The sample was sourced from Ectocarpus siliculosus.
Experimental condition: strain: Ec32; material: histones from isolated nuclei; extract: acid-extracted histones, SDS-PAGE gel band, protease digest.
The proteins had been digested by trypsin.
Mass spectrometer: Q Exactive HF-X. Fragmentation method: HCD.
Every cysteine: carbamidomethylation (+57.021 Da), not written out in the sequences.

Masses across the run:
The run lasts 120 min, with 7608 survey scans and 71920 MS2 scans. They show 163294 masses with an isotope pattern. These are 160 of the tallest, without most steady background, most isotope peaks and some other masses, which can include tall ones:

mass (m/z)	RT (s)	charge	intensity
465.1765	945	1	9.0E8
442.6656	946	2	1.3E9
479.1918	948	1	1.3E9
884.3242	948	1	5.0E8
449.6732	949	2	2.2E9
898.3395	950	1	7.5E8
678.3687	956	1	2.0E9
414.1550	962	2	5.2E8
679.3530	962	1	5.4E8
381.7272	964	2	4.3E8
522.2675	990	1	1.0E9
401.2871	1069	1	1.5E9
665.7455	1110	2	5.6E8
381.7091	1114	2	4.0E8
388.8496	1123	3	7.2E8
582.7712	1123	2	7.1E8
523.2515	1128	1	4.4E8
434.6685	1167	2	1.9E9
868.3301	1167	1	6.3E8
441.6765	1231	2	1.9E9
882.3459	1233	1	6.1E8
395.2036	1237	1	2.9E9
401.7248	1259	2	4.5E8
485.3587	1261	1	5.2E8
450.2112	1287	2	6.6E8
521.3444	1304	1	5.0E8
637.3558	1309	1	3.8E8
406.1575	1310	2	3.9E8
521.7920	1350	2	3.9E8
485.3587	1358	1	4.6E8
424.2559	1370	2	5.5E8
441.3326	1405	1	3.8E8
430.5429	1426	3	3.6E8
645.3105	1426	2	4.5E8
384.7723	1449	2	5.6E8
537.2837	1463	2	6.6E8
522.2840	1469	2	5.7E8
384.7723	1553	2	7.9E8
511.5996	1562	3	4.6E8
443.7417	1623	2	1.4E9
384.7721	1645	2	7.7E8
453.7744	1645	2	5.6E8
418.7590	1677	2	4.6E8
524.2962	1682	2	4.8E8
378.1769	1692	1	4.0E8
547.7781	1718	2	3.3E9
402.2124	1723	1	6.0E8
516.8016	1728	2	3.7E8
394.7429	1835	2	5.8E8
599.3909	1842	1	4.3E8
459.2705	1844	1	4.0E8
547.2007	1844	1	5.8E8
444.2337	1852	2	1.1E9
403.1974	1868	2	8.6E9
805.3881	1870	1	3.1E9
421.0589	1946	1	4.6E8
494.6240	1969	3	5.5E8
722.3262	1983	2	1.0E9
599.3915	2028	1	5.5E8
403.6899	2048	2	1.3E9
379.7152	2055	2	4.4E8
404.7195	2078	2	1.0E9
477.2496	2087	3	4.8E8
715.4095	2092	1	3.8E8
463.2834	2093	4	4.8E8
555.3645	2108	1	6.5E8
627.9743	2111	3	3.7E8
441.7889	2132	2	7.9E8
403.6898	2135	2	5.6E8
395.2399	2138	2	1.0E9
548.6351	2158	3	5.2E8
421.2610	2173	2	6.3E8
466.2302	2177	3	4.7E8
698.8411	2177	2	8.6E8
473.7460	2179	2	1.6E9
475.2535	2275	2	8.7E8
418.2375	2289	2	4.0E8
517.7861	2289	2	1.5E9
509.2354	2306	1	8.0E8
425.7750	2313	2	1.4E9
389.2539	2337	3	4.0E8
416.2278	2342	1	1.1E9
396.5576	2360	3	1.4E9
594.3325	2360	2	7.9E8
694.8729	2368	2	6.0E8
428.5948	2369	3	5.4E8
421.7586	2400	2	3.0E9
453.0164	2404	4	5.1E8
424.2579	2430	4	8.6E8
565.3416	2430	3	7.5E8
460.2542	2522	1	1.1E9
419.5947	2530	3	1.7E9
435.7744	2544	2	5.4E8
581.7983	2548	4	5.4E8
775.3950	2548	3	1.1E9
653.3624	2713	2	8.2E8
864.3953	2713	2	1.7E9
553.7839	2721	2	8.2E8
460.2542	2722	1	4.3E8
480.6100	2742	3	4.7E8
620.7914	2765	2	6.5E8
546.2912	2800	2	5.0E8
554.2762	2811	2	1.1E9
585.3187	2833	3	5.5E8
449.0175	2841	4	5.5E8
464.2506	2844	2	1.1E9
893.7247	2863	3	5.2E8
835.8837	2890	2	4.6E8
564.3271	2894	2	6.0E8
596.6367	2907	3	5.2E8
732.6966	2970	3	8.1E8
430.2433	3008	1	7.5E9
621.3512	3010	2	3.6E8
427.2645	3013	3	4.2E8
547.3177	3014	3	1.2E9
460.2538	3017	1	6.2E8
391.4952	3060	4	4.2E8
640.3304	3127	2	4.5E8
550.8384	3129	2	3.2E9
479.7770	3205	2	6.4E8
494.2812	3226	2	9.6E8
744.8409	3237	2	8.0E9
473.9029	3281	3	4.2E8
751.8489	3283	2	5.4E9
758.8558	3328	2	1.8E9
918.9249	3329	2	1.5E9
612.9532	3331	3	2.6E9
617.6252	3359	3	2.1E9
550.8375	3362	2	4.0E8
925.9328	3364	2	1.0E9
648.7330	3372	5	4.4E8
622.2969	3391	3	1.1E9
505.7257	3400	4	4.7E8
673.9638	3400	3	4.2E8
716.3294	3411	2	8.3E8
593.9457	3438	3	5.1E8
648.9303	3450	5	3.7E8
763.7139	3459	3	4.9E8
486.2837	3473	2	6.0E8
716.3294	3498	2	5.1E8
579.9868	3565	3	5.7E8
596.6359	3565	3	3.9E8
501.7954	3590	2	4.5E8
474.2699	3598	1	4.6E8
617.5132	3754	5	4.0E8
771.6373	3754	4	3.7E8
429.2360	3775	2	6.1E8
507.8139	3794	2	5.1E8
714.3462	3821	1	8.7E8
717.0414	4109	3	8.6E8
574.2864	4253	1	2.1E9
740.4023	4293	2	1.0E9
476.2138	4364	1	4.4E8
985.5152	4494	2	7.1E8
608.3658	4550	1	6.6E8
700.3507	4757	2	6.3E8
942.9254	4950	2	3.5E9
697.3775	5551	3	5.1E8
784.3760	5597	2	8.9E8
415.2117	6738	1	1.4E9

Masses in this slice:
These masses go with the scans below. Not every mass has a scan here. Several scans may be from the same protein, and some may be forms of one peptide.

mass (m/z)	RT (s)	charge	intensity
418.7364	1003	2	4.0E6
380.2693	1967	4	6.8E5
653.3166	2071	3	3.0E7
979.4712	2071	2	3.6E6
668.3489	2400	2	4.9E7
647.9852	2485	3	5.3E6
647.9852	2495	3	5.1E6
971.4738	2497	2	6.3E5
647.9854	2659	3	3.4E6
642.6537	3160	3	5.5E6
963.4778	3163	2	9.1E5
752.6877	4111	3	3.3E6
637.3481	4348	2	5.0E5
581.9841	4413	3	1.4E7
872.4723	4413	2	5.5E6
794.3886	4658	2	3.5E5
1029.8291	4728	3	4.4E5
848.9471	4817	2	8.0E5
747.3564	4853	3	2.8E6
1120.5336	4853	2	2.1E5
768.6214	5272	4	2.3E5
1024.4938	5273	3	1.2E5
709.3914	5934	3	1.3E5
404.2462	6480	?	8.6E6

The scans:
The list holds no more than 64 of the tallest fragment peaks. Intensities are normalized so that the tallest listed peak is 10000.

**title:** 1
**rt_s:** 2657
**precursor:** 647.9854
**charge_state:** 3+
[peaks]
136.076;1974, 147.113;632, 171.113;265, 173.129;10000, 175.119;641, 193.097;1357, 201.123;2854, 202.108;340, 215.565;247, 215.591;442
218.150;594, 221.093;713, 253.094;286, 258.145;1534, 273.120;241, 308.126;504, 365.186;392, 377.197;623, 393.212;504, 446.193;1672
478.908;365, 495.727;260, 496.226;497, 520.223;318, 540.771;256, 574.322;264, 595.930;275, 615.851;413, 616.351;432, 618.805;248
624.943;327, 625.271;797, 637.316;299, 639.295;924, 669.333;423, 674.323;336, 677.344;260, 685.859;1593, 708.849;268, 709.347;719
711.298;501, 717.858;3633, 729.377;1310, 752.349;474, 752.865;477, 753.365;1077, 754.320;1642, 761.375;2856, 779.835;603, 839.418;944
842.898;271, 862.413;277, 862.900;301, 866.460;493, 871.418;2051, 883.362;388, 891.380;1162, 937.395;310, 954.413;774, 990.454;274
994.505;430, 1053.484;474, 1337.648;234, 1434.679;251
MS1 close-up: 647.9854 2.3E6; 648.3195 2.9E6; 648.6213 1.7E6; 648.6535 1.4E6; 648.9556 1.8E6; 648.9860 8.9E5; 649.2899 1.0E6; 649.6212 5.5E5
Candidate peptides:
1) SLGYSPTNQQLKEMM[Oxidation]AK (prob. 0.95)
Source protein: Calmodulin (Esi_0271_0046, D8LJU6)
Fragment assignments:
136.076,Imm-Y
147.113,y1
171.113,LG internal
173.129,a2
193.097,GY-CO internal
201.123,b2
218.150,y2
221.093,GY internal
258.145,b3
308.126,GYS internal
365.186,y3
496.226,y4
618.805,y10 2+
625.271,y5
669.333,y11 2+
685.859,y12-CH4SO 2+
708.849,y12-H2O 2+
709.347,y12-NH3 2+
717.858,y12 2+
729.377,y13-CH4SO 2+
752.865,y13-NH3 2+
753.365,y6
761.375,y13 2+
839.418,y15-CH4SO 2+
842.898,y14 2+
862.413,y15-H2O 2+
862.900,b15 2+
871.418,y15 2+
994.505,y8
1337.648,y11
Probably mixed in: ASGGLHNDMAVHDFDMAR, 3+, precursor 648.62. Ions: y1 175.119, b4 273.120, y3 377.197, y5 639.295, y6 754.320, y7 891.380, b10 954.413, y8 990.454, b11 1053.484

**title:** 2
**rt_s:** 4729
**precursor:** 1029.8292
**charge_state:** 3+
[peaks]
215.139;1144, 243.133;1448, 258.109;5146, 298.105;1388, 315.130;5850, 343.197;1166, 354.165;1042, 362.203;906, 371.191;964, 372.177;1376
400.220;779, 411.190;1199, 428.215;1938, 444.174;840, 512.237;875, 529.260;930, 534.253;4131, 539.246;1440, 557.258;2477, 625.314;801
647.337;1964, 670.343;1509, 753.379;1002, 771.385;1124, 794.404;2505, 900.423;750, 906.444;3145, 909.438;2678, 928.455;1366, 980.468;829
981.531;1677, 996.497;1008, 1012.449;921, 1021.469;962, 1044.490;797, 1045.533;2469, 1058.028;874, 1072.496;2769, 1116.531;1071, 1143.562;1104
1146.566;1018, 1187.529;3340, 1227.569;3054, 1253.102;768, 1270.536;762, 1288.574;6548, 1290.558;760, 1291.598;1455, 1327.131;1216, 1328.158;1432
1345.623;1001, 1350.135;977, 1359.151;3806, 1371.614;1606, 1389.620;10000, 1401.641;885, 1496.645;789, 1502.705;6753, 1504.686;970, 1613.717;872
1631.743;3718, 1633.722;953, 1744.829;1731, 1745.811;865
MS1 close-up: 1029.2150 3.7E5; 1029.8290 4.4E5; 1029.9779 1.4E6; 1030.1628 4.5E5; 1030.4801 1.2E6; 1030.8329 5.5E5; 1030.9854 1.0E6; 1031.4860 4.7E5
Candidate peptides:
1) EINEAFKFFDKDGDGEVTPAELAEIM[Oxidation]R (prob. 0.50)
2) EIENAFKFFDKDGDGEVTPAELAEIM[Oxidation]R (prob. 0.05)
These differ by one swap of neighbours.
Source protein: Calmodulin (Esi_0271_0046, D8LJU6), if the peptide is right
Fragment assignments, assuming the first:
215.139,a2
243.133,b2
529.260,a5
539.246,b5-H2O
557.258,b5
981.531,y9-CH4SO
1045.533,y9
1146.566,y10
1327.131,b24 2+
Probably mixed in: GQELELTTDYDFLGDNTK, 2+, precursor 1029.97. Ions: b3 315.130, y3 362.203, b4 428.215, y5 534.253, y6 647.337, b6 670.343, b7 771.385, y7 794.404, y9 1072.496, y11 1288.574, y12 1389.620, y13 1502.705, y14 1631.743, y15 1744.829

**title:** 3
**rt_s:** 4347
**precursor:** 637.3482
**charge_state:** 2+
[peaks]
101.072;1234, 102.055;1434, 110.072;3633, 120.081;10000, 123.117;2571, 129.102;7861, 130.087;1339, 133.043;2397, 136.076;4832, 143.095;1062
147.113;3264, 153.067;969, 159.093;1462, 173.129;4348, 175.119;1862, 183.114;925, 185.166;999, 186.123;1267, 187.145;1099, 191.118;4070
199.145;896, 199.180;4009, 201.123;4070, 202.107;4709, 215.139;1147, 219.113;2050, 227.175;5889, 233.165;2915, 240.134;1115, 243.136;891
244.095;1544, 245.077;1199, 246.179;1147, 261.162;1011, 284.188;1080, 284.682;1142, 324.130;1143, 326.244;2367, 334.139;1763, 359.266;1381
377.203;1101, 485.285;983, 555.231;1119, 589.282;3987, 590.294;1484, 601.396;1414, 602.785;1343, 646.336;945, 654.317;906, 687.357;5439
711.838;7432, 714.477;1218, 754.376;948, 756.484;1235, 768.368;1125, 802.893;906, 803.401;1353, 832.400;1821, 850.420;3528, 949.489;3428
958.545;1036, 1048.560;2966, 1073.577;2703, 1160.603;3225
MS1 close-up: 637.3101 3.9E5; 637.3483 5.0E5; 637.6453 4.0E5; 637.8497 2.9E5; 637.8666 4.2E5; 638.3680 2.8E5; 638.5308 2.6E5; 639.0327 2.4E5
Candidate peptides:
1) LSDDEIELLVK (prob. 0.99)
Source protein: Calmodulin (Esi_0271_0046, D8LJU6)
Fragment assignments:
102.055,Imm-E
129.102,y1-H2O
130.087,y1-NH3
147.113,y1
173.129,a2
183.114,b2-H2O
201.123,b2
246.179,y2
359.266,y3
601.396,y5
714.477,y6
958.545,y8
1073.577,y9
1160.603,y10
Probably mixed in: LLVVYPWTQR, 2+, precursor 637.87. Ions: y1 175.119, b2 227.175, b3 326.244, y5 687.357, y6 850.420, y7 949.489, y8 1048.560

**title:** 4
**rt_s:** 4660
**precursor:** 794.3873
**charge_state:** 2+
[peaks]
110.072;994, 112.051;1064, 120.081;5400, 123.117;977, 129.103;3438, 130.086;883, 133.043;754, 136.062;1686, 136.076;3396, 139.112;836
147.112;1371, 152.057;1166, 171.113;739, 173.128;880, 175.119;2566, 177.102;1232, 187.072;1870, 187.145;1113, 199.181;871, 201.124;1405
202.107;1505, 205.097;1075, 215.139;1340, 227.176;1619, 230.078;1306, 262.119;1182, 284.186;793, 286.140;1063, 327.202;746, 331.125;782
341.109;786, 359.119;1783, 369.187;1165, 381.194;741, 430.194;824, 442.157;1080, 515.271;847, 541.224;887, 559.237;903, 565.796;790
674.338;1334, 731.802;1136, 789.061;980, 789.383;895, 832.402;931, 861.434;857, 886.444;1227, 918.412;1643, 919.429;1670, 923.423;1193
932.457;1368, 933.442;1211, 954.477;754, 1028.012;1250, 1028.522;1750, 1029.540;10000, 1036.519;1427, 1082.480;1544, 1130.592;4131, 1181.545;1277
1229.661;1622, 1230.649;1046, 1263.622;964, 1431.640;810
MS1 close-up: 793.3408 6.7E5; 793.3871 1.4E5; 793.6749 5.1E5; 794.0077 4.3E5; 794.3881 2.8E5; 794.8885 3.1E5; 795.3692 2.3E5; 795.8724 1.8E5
Candidate peptides:
1) GDGEVTPAELAEIMR (prob. 0.90)
Source protein: Calmodulin (Esi_0271_0046, D8LJU6)
Fragment assignments:
175.119,y1
230.078,b3
286.140,GEV internal
331.125,a4
341.109,b4-H2O
359.119,b4
515.271,y9 2+
541.224,b6-H2O
559.237,b6
565.796,y10 2+
1029.540,y9
1130.592,y10
1229.661,y11

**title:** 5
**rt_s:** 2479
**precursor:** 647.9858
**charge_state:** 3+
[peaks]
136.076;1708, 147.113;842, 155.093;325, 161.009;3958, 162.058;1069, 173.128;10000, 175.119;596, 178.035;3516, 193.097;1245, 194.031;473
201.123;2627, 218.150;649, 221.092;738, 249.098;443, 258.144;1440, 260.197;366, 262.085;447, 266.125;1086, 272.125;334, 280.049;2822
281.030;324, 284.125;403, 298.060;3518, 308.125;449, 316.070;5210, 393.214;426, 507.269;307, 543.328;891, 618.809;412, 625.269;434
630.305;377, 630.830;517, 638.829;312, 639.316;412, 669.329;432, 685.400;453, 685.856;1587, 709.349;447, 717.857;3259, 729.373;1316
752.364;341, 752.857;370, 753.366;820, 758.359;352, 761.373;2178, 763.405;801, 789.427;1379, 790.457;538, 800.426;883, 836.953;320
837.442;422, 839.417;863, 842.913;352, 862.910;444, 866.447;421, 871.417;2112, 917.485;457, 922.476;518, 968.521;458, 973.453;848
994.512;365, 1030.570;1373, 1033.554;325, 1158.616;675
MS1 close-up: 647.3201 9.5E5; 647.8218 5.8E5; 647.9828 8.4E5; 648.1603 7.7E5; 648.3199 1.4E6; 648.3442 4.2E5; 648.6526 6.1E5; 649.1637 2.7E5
The same precursor as scan 1, but 3 min earlier. Recurring here: that scan's y6, y8, y10 2+, y11 2+, y12 2+, y13 2+, y14 2+ and y15 2+.
Candidate peptides:
1) SLGYSPTNQQLKEMM[Oxidation]AK (prob. 0.55)
2) SLGYSPTNQQLKEM[Oxidation]MAK (prob. 0.45)
Localization is not certain.
Source protein: Calmodulin (Esi_0271_0046, D8LJU6)
Fragment assignments, assuming the first:
136.076,Imm-Y
147.113,y1
173.128,a2
193.097,GY-CO internal
201.123,b2
218.150,y2
221.092,GY internal
258.144,b3
308.125,GYS internal
618.809,y10 2+
625.269,y5
669.329,y11 2+
685.856,y12-CH4SO 2+
709.349,y12-NH3 2+
717.857,y12 2+
729.373,y13-CH4SO 2+
752.364,y13-H2O 2+
752.857,y13-NH3 2+
753.366,y6
761.373,y13 2+
839.417,y15-CH4SO 2+
842.913,y14 2+
862.910,b15 2+
866.447,y7
871.417,y15 2+
994.512,y8

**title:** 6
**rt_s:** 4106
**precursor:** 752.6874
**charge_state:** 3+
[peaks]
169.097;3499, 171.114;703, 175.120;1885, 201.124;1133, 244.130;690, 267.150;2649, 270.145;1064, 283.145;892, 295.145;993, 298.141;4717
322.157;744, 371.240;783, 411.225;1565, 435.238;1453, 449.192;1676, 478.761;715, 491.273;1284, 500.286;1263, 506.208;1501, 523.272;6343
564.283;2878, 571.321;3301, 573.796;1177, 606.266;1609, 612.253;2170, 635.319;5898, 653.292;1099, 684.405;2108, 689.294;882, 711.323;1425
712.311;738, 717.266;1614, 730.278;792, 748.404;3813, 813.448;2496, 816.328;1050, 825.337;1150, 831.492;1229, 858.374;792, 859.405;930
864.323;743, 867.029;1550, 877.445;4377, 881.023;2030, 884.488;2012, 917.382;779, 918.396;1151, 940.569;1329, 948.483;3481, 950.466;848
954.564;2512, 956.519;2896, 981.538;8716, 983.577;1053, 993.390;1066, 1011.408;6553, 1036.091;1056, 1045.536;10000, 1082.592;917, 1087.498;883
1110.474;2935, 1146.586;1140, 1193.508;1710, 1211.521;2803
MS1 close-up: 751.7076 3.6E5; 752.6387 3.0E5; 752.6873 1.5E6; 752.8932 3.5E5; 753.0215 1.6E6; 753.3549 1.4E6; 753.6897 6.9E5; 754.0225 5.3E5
Candidate peptides:
1) FFDKDGDGEVTPAELAEIM[Oxidation]R (prob. 0.99)
Source protein: Calmodulin (Esi_0271_0046, D8LJU6)
Fragment assignments:
169.097,PA internal
175.120,y1
201.124,VT internal
244.130,DK internal
267.150,a2
270.145,TPA internal
295.145,b2
298.141,PAE internal
322.157,y2
371.240,y3-CH4SO
411.225,PAEL internal
435.238,y3
491.273,y9-CH4SO 2+
500.286,y4-CH4SO
506.208,b9 2+
523.272,y9 2+
564.283,y4
571.321,y5-CH4SO
573.796,y10 2+
606.266,b11 2+
635.319,y5
653.292,b5
684.405,y6-CH4SO
748.404,y6
813.448,y7-CH4SO
825.337,b7
877.445,y7
884.488,y8-CH4SO
948.483,y8
981.538,y9-CH4SO
993.390,b9-H2O
1011.408,b9
1045.536,y9
1082.592,y10-CH4SO
1110.474,b10
1146.586,y10
1193.508,b11-H2O
1211.521,b11

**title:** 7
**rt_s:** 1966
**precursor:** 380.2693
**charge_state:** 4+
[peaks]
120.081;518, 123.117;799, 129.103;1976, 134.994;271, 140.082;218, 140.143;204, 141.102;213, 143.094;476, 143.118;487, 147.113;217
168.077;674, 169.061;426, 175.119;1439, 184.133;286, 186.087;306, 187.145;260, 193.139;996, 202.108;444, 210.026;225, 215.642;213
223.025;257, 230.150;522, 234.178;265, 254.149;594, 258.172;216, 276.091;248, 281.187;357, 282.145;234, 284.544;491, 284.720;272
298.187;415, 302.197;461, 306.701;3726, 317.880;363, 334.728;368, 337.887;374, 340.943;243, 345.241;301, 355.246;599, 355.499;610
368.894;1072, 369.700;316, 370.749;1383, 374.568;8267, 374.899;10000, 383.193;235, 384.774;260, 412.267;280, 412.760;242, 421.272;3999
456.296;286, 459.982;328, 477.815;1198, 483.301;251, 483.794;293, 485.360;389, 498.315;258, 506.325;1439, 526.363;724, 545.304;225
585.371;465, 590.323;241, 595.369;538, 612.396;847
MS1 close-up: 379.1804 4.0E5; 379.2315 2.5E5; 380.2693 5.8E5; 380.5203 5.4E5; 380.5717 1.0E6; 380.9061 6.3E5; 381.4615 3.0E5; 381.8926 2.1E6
Candidate peptides: none found

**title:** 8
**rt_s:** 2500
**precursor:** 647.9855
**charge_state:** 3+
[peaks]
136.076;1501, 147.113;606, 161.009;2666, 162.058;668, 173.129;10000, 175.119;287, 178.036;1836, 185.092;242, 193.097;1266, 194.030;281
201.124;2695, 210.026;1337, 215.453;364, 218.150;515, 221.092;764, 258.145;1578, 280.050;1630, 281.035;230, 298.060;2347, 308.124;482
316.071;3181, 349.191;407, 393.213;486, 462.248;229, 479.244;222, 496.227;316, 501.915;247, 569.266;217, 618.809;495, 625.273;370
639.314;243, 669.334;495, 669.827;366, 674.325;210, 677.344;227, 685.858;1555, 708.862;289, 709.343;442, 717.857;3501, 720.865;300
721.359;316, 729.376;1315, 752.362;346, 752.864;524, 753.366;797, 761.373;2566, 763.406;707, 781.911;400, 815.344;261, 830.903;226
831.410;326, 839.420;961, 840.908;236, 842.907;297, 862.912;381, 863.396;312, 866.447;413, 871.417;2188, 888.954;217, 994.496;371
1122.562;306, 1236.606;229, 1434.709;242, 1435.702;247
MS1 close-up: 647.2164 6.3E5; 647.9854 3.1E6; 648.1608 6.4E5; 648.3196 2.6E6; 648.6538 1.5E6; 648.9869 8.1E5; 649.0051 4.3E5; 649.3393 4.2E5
The same precursor as scan 1, but 3 min earlier. A modification may sit on another residue here, which would move the fragments between the two sites. Shared peaks include that scan's y5, y6, y10 2+, y11 2+, y12 2+, y13 2+, y14 2+ and y15 2+.
Candidate peptides:
1) SLGYSPTNQQLKEM[Oxidation]MAK (prob. 0.95)
Source protein: Calmodulin (Esi_0271_0046, D8LJU6)
Fragment assignments:
136.076,Imm-Y
147.113,y1
173.129,a2
185.092,SP internal
193.097,GY-CO internal
201.124,b2
218.150,y2
221.092,GY internal
258.145,b3
308.124,GYS internal
349.191,y3
496.227,y4
569.266,PTNQQ internal
618.809,y10 2+
625.273,y5
669.334,y11 2+
685.858,y12-CH4SO 2+
709.343,y12-NH3 2+
717.857,y12 2+
729.376,y13-CH4SO 2+
752.362,y13-H2O 2+
752.864,y13-NH3 2+
753.366,y6
761.373,y13 2+
839.420,y15-CH4SO 2+
842.907,y14 2+
862.912,b15 2+
866.447,y7
871.417,y15 2+
1122.562,y9
1236.606,y10
1434.709,y12
1435.702,y12 iso1

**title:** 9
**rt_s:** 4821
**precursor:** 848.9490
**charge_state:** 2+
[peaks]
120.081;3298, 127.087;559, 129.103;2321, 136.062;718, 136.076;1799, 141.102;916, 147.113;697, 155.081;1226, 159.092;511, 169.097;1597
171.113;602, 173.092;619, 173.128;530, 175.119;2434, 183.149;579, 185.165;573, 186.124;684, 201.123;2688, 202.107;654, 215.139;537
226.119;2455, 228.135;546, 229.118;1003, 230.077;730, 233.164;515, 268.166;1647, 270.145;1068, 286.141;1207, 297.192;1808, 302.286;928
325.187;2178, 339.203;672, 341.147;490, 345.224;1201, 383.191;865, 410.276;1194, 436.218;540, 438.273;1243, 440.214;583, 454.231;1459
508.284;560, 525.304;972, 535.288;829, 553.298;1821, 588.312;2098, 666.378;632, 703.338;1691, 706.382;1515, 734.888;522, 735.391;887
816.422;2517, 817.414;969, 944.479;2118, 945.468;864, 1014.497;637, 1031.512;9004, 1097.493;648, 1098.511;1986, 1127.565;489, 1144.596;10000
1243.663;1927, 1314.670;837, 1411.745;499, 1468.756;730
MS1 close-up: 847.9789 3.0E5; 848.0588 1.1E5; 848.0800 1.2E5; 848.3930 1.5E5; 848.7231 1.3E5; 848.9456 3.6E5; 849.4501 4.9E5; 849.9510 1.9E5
Candidate peptides:
1) DIGPAVLSQLDNEAVR (prob. 0.99)
Source protein: Mannitol 1-phosphate dehydrogenase (MPDH2, D8LI09)
Fragment assignments:
127.087,GP-CO internal
141.102,PA-CO internal
155.081,GP internal
169.097,PA internal
171.113,IG internal
175.119,y1
201.123,a2
226.119,GPA internal
229.118,b2
230.077,DN internal
268.166,IGP internal
286.141,b3
325.187,GPAV internal
339.203,IGPA internal
345.224,y3
383.191,b4
436.218,b5-H2O
454.231,b5
525.304,a6
535.288,b6-H2O
553.298,b6
588.312,y5
666.378,b7
703.338,y6
706.382,y13 2+
734.888,y14 2+
735.391,y14 2+ iso1
816.422,y7
944.479,y8
1031.512,y9
1127.565,y10-NH3
1144.596,y10
1243.663,y11
1411.745,y13

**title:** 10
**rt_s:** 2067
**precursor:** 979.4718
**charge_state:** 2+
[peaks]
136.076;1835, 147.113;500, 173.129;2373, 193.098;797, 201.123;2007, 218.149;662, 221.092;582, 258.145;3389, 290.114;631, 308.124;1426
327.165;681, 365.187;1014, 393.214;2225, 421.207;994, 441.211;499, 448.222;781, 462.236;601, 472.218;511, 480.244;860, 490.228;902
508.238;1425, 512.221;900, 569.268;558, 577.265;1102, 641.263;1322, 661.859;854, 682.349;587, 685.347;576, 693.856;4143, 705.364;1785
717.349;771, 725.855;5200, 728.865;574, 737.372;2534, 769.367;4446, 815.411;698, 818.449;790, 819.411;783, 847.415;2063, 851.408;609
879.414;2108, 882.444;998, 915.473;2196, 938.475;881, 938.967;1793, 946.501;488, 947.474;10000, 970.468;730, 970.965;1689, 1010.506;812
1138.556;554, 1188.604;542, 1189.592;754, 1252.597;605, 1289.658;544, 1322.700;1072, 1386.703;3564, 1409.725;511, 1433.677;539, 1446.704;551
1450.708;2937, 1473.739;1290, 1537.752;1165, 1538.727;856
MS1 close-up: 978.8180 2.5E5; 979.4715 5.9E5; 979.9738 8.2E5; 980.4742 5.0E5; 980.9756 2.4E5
Compared with scan 8, the neutral mass is about 15.99 Da heavier. The peaks in common include scan 8's b2, b3, y1 and y2. Moved by the same mass: that scan's y3 to 365.187, y4 to 512.221, y5 to 641.263, y6 to 769.367, y7 to 882.444.
Candidate peptides:
1) SLGYSPTNQQLKEM[Oxidation]M[Oxidation]AK (prob. 0.99)
Source protein: Calmodulin (Esi_0271_0046, D8LJU6)
Fragment assignments:
136.076,Imm-Y
147.113,y1
173.129,a2
193.098,GY-CO internal
201.123,b2
218.149,y2
221.092,GY internal
258.145,b3
290.114,GYS-H2O internal
308.124,GYS internal
365.187,y3
393.214,a4
421.207,b4
441.211,PTNQ internal
448.222,y4-CH4SO
472.218,TNQQ internal
480.244,a5
490.228,b5-H2O
508.238,b5
512.221,y4
569.268,PTNQQ internal
577.265,y5-CH4SO
641.263,y5
682.349,PTNQQL internal
693.856,y12-CH4SO 2+
705.364,y6-CH4SO
717.349,y12-NH3 2+
725.855,y12 2+
769.367,y6
818.449,y7-CH4SO
847.415,y15-CH4SO 2+
879.414,y15 2+
882.444,y7
946.501,y8-CH4SO
947.474,precursor-CH4SO 2+
970.468,precursor-H2O 2+
970.965,precursor-NH3 2+
1010.506,y8
1138.556,y9
1188.604,y10-CH4SO
1189.592,b11
1252.597,y10
1289.658,y11-CH4SO
1386.703,y12-CH4SO
1433.677,y12-NH3
1446.704,b13
1450.708,y12
1473.739,y13-CH4SO
1537.752,y13

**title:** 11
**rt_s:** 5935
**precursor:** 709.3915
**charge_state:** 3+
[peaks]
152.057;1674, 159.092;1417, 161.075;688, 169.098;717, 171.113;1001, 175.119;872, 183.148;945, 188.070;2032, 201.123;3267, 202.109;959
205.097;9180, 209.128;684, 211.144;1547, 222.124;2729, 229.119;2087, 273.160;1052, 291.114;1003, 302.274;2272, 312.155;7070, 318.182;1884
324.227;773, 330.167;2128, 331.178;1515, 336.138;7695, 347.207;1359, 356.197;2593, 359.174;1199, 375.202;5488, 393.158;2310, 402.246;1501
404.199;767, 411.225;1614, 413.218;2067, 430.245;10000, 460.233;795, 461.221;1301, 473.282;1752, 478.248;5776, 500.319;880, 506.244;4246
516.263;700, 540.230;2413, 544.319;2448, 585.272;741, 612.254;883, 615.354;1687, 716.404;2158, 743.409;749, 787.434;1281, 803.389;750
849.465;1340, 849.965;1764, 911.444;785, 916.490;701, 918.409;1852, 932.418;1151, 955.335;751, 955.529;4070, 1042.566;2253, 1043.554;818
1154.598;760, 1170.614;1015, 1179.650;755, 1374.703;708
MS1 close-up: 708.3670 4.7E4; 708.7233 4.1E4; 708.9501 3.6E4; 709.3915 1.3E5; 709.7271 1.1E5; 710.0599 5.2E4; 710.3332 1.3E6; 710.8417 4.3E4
Candidate peptides:
1) DLTVPLLGFQSPAATAAAAVGR (prob. 0.99)
Source protein: SSD domain-containing protein (Esi_0178_0026, D7FNB2)
Fragment assignments:
175.119,y1
201.123,a2
229.119,b2
312.155,b3-H2O
318.182,LGF internal
324.227,PLL internal
330.167,b3
402.246,y4
411.225,b4-H2O
473.282,y5
544.319,y6
615.354,y7
716.404,y8
787.434,y9
849.465,y18 2+
849.965,y18 2+ iso1
955.529,y11
1042.566,y12
1154.598,b11-NH3
1170.614,y13
1374.703,y15

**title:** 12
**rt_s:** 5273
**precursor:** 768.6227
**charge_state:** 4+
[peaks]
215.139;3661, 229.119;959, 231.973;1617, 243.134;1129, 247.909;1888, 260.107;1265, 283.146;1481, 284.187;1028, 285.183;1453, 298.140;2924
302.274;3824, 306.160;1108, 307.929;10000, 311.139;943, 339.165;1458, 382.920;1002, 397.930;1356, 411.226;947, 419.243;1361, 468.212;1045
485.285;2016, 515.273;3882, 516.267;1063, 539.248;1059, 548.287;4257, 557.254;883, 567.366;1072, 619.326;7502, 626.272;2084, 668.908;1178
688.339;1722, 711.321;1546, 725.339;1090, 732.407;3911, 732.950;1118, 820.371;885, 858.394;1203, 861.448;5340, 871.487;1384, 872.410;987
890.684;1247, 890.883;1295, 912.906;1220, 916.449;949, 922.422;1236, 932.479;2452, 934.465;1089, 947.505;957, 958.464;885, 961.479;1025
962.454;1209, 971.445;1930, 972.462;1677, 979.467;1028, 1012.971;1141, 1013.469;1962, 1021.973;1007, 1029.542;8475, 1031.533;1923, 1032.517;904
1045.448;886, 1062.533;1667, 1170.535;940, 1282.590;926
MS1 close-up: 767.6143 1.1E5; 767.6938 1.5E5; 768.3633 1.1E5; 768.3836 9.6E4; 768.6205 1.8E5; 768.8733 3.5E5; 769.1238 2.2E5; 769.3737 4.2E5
Candidate peptides:
1) EINEAFKFFDKDGDGEVTPAELAEIMR (prob. 0.90)
Source protein: Calmodulin (Esi_0271_0046, D8LJU6)
Fragment assignments:
215.139,a2
229.119,EV internal
243.134,b2
298.140,PAE internal
306.160,y2
339.165,b3-H2O
411.226,PAEL internal
419.243,y3
468.212,b4-H2O
515.273,y9 2+
539.248,b5-H2O
548.287,y4
557.254,b5
619.326,y5
732.407,y6
820.371,b14-NH3 2+
861.448,y7
912.906,b16-H2O 2+
932.479,y8
961.479,b8-H2O
962.454,b8-NH3
971.445,b17 2+
1012.971,b18-H2O 2+
1013.469,b18-H2O 2+ iso1
1021.973,b18 2+
1029.542,y9
1170.535,b21 2+

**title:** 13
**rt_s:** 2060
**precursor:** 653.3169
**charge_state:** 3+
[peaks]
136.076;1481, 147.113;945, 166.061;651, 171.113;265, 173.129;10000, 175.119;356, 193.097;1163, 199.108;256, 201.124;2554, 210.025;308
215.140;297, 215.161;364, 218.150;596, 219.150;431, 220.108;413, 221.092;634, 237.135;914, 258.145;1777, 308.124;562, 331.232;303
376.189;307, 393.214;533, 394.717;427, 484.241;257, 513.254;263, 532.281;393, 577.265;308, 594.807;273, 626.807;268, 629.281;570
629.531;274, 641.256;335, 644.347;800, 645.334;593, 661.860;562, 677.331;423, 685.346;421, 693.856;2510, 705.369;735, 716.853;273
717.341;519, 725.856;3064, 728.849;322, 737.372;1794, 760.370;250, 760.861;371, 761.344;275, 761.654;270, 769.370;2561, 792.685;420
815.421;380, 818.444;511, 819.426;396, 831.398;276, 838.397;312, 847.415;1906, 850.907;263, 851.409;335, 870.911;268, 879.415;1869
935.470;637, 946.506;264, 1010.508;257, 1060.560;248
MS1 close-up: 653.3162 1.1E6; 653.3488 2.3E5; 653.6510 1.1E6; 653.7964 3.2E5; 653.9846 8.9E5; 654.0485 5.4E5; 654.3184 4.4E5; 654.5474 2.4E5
The same neutral mass as scan 10, in a different charge state and at about the same time. The peaks in common include scan 10's b2, b3, y1, y2, y8, y12 2+ and y15 2+.
Candidate peptides:
1) SLGYSPTNQQLKEM[Oxidation]M[Oxidation]AK (prob. 0.99)
Source protein: Calmodulin (Esi_0271_0046, D8LJU6)
Fragment assignments:
136.076,Imm-Y
147.113,y1
171.113,LG internal
173.129,a2
193.097,GY-CO internal
199.108,PT internal
201.124,b2
218.150,y2
221.092,GY internal
258.145,b3
308.124,GYS internal
577.265,y5-CH4SO
594.807,y10-CH4SO 2+
626.807,y10 2+
645.334,y11-CH4SO 2+
677.331,y11 2+
693.856,y12-CH4SO 2+
716.853,y12-H2O 2+
717.341,y12-NH3 2+
725.856,y12 2+
760.370,y13-H2O 2+
760.861,y13-NH3 2+
818.444,y7-CH4SO
847.415,y15-CH4SO 2+
850.907,y14 2+
851.409,y14 2+ iso1
870.911,b15 2+
879.415,y15 2+
946.506,y8-CH4SO
1010.508,y8

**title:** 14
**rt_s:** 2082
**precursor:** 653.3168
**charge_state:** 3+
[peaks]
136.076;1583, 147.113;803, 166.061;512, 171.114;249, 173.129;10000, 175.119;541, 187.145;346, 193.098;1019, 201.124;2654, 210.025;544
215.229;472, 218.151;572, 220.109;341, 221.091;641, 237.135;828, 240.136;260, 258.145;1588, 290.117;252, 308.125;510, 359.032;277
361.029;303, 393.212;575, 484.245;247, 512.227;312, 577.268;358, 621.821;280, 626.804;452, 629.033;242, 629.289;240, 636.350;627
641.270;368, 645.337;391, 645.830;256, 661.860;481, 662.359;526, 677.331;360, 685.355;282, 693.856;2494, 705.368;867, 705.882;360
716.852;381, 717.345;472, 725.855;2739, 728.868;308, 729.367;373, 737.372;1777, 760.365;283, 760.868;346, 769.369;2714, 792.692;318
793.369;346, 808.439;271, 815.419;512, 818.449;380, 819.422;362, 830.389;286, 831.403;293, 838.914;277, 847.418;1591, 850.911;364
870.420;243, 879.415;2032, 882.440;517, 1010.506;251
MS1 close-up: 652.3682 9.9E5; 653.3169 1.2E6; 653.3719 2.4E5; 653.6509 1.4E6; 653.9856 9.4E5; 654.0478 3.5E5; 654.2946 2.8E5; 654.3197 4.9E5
The same precursor as scan 13 and at about the same time. Recurring here: scan 13's y1, y2, y8, y10 2+, y11 2+, y12 2+, y14 2+ and y15 2+.
Candidate peptides:
1) SLGYSPTNQQLKEM[Oxidation]M[Oxidation]AK (prob. 0.99)
Source protein: Calmodulin (Esi_0271_0046, D8LJU6)
Fragment assignments:
136.076,Imm-Y
147.113,y1
171.114,LG internal
173.129,a2
193.098,GY-CO internal
201.124,b2
218.151,y2
221.091,GY internal
240.136,b3-H2O
258.145,b3
308.125,GYS internal
512.227,y4
577.268,y5-CH4SO
626.804,y10 2+
641.270,y5
677.331,y11 2+
693.856,y12-CH4SO 2+
716.852,y12-H2O 2+
717.345,y12-NH3 2+
725.855,y12 2+
760.365,y13-H2O 2+
760.868,y13-NH3 2+
769.369,y6
818.449,y7-CH4SO
847.418,y15-CH4SO 2+
850.911,y14 2+
870.420,y15-H2O 2+
879.415,y15 2+
882.440,y7
1010.506,y8

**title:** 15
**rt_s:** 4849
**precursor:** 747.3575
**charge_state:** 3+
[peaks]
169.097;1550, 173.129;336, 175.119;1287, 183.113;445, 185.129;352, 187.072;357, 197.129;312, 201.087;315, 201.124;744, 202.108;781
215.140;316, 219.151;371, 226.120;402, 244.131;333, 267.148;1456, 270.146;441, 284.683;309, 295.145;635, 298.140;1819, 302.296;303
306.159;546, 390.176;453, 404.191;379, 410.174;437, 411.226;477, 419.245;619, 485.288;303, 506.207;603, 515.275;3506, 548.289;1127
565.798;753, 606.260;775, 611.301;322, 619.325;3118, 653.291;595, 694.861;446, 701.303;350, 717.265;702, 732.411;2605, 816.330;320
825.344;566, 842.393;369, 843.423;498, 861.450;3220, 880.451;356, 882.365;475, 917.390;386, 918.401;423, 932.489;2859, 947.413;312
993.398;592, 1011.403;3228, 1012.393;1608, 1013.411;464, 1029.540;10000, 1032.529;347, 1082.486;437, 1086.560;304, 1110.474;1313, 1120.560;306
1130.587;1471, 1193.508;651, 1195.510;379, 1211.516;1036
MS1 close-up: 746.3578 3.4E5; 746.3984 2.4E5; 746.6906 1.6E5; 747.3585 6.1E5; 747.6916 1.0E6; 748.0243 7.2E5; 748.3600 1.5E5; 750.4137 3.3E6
Compared with scan 6, this peptide measures about 15.99 Da lighter. Recurring here: scan 6's b5, b7, b9, b9 2+, b10, b11, b11 2+ and y1. Shifted by that mass: scan 6's y2 to 306.159, y3 to 419.245, y4 to 548.289, y5 to 619.325, y6 to 732.411.
Candidate peptides:
1) FFDKDGDGEVTPAELAEIMR (prob. 0.99)
Source protein: Calmodulin (Esi_0271_0046, D8LJU6)
Fragment assignments:
169.097,PA internal
173.129,VT-CO internal
175.119,y1
183.113,VT-H2O internal
185.129,LA internal
187.072,GE internal
201.087,AE internal
201.124,VT internal
244.131,DK internal
267.148,a2
270.146,TPA internal
295.145,b2
298.140,PAE internal
306.159,y2
410.174,b3
411.226,PAEL internal
419.245,y3
506.207,b9 2+
515.275,y9 2+
548.289,y4
565.798,y10 2+
606.260,b11 2+
611.301,PAELAE internal
619.325,y5
653.291,b5
732.411,y6
825.344,b7
861.450,y7
882.365,b8
932.489,y8
993.398,b9-H2O
1011.403,b9
1029.540,y9
1082.486,a10
1110.474,b10
1130.587,y10
1193.508,b11-H2O
1211.516,b11

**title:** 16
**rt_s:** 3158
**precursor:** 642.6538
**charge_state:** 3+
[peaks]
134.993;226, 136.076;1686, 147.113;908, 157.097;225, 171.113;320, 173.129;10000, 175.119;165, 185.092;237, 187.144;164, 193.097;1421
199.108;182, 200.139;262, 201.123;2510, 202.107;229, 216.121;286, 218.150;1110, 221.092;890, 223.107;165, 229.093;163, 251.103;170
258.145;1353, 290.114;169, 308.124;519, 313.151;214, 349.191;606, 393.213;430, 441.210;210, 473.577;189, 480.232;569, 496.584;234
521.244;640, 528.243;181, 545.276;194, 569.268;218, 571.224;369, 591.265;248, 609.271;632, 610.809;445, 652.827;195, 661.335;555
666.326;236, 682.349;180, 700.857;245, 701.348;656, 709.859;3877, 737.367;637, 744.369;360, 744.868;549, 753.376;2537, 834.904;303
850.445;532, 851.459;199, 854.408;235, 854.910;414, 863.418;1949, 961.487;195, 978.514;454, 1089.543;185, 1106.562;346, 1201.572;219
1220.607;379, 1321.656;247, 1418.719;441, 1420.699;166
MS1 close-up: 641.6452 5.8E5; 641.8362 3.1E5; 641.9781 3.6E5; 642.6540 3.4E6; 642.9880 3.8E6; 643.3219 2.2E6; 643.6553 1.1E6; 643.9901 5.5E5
Against scan 1, this peptide measures about 15.99 Da lighter. Shared peaks include that scan's b2, b3, y1 and y2. Shifted by that mass, divided by the ion's charge: that scan's b15 2+ to 854.910, y3 to 349.191, y4 to 480.232, y5 to 609.271, y6 to 737.367.
Candidate peptides:
1) SLGYSPTNQQLKEMMAK (prob. 0.99)
Source protein: Calmodulin (Esi_0271_0046, D8LJU6)
Fragment assignments:
136.076,Imm-Y
147.113,y1
157.097,SP-CO internal
171.113,LG internal
173.129,a2
185.092,SP internal
193.097,GY-CO internal
199.108,PT internal
200.139,y2-H2O
201.123,b2
218.150,y2
221.092,GY internal
223.107,YS-CO internal
251.103,YS internal
258.145,b3
290.114,GYS-H2O internal
308.124,GYS internal
313.151,PTN internal
349.191,y3
441.210,PTNQ internal
480.232,y4
545.276,y9-NH3 2+
569.268,PTNQQ internal
591.265,y5-H2O
609.271,y5
610.809,y10 2+
652.827,y11-NH3 2+
661.335,y11 2+
682.349,PTNQQL internal
700.857,y12-H2O 2+
701.348,y12-NH3 2+
709.859,y12 2+
737.367,y6
744.369,y13-H2O 2+
744.868,y13-NH3 2+
753.376,y13 2+
834.904,y14 2+
850.445,y7
854.408,y15-H2O 2+
854.910,b15 2+
863.418,y15 2+
961.487,y8-NH3
978.514,y8
1089.543,y9-NH3
1106.562,y9
1220.607,y10
1321.656,y11
1418.719,y12

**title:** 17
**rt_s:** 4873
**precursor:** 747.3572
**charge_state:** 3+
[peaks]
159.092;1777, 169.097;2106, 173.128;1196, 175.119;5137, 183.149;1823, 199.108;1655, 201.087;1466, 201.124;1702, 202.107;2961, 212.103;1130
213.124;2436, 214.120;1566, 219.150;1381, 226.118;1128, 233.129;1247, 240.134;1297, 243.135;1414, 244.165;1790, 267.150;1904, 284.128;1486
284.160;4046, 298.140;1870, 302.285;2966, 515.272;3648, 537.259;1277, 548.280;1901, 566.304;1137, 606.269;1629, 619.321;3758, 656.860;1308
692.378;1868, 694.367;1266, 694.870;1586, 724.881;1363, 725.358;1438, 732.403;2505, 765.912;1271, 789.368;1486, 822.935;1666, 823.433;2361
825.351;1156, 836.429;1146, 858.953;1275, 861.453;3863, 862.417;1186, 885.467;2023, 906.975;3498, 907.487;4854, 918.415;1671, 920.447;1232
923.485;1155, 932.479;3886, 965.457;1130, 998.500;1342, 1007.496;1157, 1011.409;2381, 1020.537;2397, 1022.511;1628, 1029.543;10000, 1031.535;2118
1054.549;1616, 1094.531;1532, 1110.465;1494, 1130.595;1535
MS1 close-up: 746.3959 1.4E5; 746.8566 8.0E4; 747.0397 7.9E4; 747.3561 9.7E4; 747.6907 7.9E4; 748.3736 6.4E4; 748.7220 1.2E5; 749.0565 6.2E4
Same precursor as scan 15 and at about the same time. The peaks in common include scan 15's y4, y5, y6, y7, y8, y9, y9 2+ and y10.
Candidate peptides:
1) FFDKDGDGEVTPAELAEIMR (prob. 0.99)
Source protein: Calmodulin (Esi_0271_0046, D8LJU6)
Fragment assignments:
175.119,y1
267.150,a2
298.140,PAE internal
515.272,y9 2+
548.280,y4
606.269,b11 2+
619.321,y5
732.403,y6
825.351,b7
861.453,y7
932.479,y8
1011.409,b9
1029.543,y9
1110.465,b10
1130.595,y10

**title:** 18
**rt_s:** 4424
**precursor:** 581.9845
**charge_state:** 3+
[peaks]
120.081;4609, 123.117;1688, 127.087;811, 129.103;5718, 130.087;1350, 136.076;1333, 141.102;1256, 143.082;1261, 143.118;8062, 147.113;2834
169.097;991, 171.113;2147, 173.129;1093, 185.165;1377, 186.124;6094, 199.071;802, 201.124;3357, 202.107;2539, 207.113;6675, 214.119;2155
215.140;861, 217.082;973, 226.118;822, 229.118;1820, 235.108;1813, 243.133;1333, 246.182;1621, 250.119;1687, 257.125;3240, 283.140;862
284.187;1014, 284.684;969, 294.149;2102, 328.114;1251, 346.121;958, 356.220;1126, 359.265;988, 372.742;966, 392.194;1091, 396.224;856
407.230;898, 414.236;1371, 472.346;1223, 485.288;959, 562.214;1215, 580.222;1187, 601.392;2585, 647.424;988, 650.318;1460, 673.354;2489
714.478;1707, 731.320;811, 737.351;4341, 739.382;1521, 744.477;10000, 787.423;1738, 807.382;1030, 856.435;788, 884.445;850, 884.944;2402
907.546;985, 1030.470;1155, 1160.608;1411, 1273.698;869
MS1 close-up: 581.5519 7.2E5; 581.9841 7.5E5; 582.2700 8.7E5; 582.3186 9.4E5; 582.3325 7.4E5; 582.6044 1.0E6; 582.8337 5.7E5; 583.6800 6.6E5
Relative to scan 3, the neutral mass is about 470.25 Da heavier. Recurring here: scan 3's y1, y2, y3, y5, y6 and y10.
Candidate peptides:
1) GLGDKLSDDEIELLVK (prob. 0.99)
Source protein: Calmodulin (Esi_0271_0046, D8LJU6)
Fragment assignments:
129.103,y1-H2O
130.087,y1-NH3
143.118,a2
147.113,y1
171.113,b2
246.182,y2
356.220,IEL internal
359.265,y3
414.236,LGDK internal
472.346,y4
601.392,y5
714.478,y6
787.423,y14 2+
1030.470,b10
1160.608,y10
1273.698,y11
Probably mixed in: SFDTEIDSLSNEIM[Oxidation]K, 3+, precursor 582.27. Ions: b2 235.108, y2 294.149, y3 407.230, b5 580.222, y5 650.318, y6 737.351

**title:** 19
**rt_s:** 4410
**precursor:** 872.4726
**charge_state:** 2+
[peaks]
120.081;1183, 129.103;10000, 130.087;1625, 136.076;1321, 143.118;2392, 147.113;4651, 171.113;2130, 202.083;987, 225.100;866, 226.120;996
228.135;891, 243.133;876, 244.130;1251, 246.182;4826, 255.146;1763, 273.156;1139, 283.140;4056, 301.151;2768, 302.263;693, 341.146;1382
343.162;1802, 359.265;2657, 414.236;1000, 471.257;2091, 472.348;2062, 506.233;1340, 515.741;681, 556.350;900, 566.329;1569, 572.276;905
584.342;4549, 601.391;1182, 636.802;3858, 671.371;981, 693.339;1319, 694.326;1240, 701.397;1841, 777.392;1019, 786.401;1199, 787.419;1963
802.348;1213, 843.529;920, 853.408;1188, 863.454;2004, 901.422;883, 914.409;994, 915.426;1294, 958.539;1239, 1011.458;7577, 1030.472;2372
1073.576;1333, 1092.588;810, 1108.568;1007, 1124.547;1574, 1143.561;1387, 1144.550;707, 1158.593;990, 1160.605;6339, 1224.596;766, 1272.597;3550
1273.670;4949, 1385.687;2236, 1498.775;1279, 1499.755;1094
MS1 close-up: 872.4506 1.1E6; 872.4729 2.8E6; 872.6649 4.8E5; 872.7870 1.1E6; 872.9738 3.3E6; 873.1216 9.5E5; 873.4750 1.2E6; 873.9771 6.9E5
The same neutral mass as scan 18, in a different charge state and at about the same time. Shared peaks include scan 18's b10, y1, y2, y3, y4, y5, y10 and y14 2+.
Candidate peptides:
1) GLGDKLSDDEIELLVK (prob. 0.99)
Source protein: Calmodulin (Esi_0271_0046, D8LJU6)
Fragment assignments:
129.103,y1-H2O
130.087,y1-NH3
143.118,a2
147.113,y1
171.113,b2
228.135,b3
243.133,EI internal
244.130,DK internal
246.182,y2
301.151,GDK internal
343.162,b4
359.265,y3
414.236,LGDK internal
471.257,b5
472.348,y4
515.741,b10 2+
566.329,b6-H2O
572.276,b11 2+
584.342,b6
601.391,y5
636.802,b12 2+
671.371,b7
693.339,b13 2+
701.397,y12 2+
786.401,b8
787.419,y14 2+
843.529,y7
901.422,b9
958.539,y8
1030.472,b10
1073.576,y9
1143.561,b11
1160.605,y10
1272.597,b12
1385.687,b13
1498.775,b14

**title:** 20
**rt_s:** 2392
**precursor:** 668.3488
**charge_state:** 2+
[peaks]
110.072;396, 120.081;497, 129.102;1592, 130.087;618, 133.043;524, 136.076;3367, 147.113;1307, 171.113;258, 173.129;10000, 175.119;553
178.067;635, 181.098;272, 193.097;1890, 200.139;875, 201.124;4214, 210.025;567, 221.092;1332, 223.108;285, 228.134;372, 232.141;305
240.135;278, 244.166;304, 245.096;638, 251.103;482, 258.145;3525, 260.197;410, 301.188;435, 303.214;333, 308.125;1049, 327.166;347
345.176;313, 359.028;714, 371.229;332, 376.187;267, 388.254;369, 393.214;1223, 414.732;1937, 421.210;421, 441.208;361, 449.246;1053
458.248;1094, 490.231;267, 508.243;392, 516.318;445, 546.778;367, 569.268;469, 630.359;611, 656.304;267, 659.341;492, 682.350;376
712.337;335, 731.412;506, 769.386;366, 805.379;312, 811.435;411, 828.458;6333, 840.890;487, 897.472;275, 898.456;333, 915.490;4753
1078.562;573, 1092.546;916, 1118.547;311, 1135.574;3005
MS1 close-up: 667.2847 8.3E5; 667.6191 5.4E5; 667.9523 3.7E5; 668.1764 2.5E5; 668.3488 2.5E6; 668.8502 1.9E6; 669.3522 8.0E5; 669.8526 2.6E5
Relative to scan 16, the neutral mass is about 590.26 Da lighter. The peaks in common include scan 16's b2, b3 and y1. Shifted by that mass: scan 16's y8 to 388.254 (y3 here), y9 to 516.318 (y4 here), y10 to 630.359 (y5 here), y11 to 731.412 (y6 here), y12 to 828.458 (y7 here).
Candidate peptides:
1) SLGYSPTNQQLK (prob. 0.99)
Source protein: Calmodulin (Esi_0271_0046, D8LJU6)
Fragment assignments:
129.102,y1-H2O
130.087,y1-NH3
136.076,Imm-Y
147.113,y1
171.113,LG internal
173.129,a2
193.097,GY-CO internal
201.124,b2
221.092,GY internal
223.108,YS-CO internal
240.135,b3-H2O
251.103,YS internal
258.145,b3
260.197,y2
308.125,GYS internal
371.229,y3-NH3
388.254,y3
393.214,a4
414.732,y7 2+
421.210,b4
441.208,PTNQ internal
449.246,y8-H2O 2+
458.248,y8 2+
490.231,b5-H2O
508.243,b5
516.318,y4
569.268,PTNQQ internal
630.359,y5
659.341,precursor-H2O 2+
682.350,PTNQQL internal
731.412,y6
811.435,y7-NH3
828.458,y7
897.472,y8-H2O
898.456,y8-NH3
915.490,y8
1078.562,y9
1118.547,y10-NH3
1135.574,y10

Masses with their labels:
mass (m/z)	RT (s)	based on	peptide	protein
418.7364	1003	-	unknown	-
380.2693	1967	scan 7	unknown	-
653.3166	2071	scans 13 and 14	SLGYSPTNQQLKEM[Oxidation]M[Oxidation]AK	Calmodulin (D8LJU6)
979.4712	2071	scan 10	SLGYSPTNQQLKEM[Oxidation]M[Oxidation]AK	Calmodulin (D8LJU6)
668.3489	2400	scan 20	SLGYSPTNQQLK	Calmodulin (D8LJU6)
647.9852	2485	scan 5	SLGYSPTNQQLKEMM[Oxidation]AK (site uncertain)	Calmodulin (D8LJU6)
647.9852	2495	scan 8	SLGYSPTNQQLKEM[Oxidation]MAK	Calmodulin (D8LJU6)
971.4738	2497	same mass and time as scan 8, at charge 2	SLGYSPTNQQLKEM[Oxidation]MAK	Calmodulin (D8LJU6)
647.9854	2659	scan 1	SLGYSPTNQQLKEMM[Oxidation]AK	Calmodulin (D8LJU6)
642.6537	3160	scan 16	SLGYSPTNQQLKEMMAK	Calmodulin (D8LJU6)
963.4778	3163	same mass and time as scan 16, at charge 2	SLGYSPTNQQLKEMMAK	Calmodulin (D8LJU6)
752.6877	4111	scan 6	FFDKDGDGEVTPAELAEIM[Oxidation]R	Calmodulin (D8LJU6)
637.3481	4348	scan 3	LSDDEIELLVK	Calmodulin (D8LJU6)
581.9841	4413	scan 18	GLGDKLSDDEIELLVK	Calmodulin (D8LJU6)
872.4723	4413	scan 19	GLGDKLSDDEIELLVK	Calmodulin (D8LJU6)
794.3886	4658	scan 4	GDGEVTPAELAEIMR	Calmodulin (D8LJU6)
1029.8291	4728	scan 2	EINEAFKFFDKDGDGEVTPAELAEIM[Oxidation]R (uncertain)	Calmodulin (D8LJU6), if the peptide is right
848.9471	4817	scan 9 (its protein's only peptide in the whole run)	DIGPAVLSQLDNEAVR	MPDH2 (rests on one peptide)
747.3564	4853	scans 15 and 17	FFDKDGDGEVTPAELAEIMR	Calmodulin (D8LJU6)
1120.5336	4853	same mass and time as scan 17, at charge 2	FFDKDGDGEVTPAELAEIMR	Calmodulin (D8LJU6)
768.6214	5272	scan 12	EINEAFKFFDKDGDGEVTPAELAEIMR	Calmodulin (D8LJU6)
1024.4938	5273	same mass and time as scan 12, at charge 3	EINEAFKFFDKDGDGEVTPAELAEIMR	Calmodulin (D8LJU6)
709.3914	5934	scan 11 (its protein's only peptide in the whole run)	DLTVPLLGFQSPAATAAAAVGR	SSD domain-containing protein (D7FNB2) (rests on one peptide)
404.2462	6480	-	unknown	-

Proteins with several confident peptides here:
- Scans 1, 3, 4, 5, 6, 8, 10, 12, 13, 14, 15, 16, 17, 18, 19 and 20: 7 peptides of Calmodulin (Esi_0271_0046, D8LJU6). These scans cover residues 45-61 and 91-133 of its 154 residues. Scan 2 may belong here too.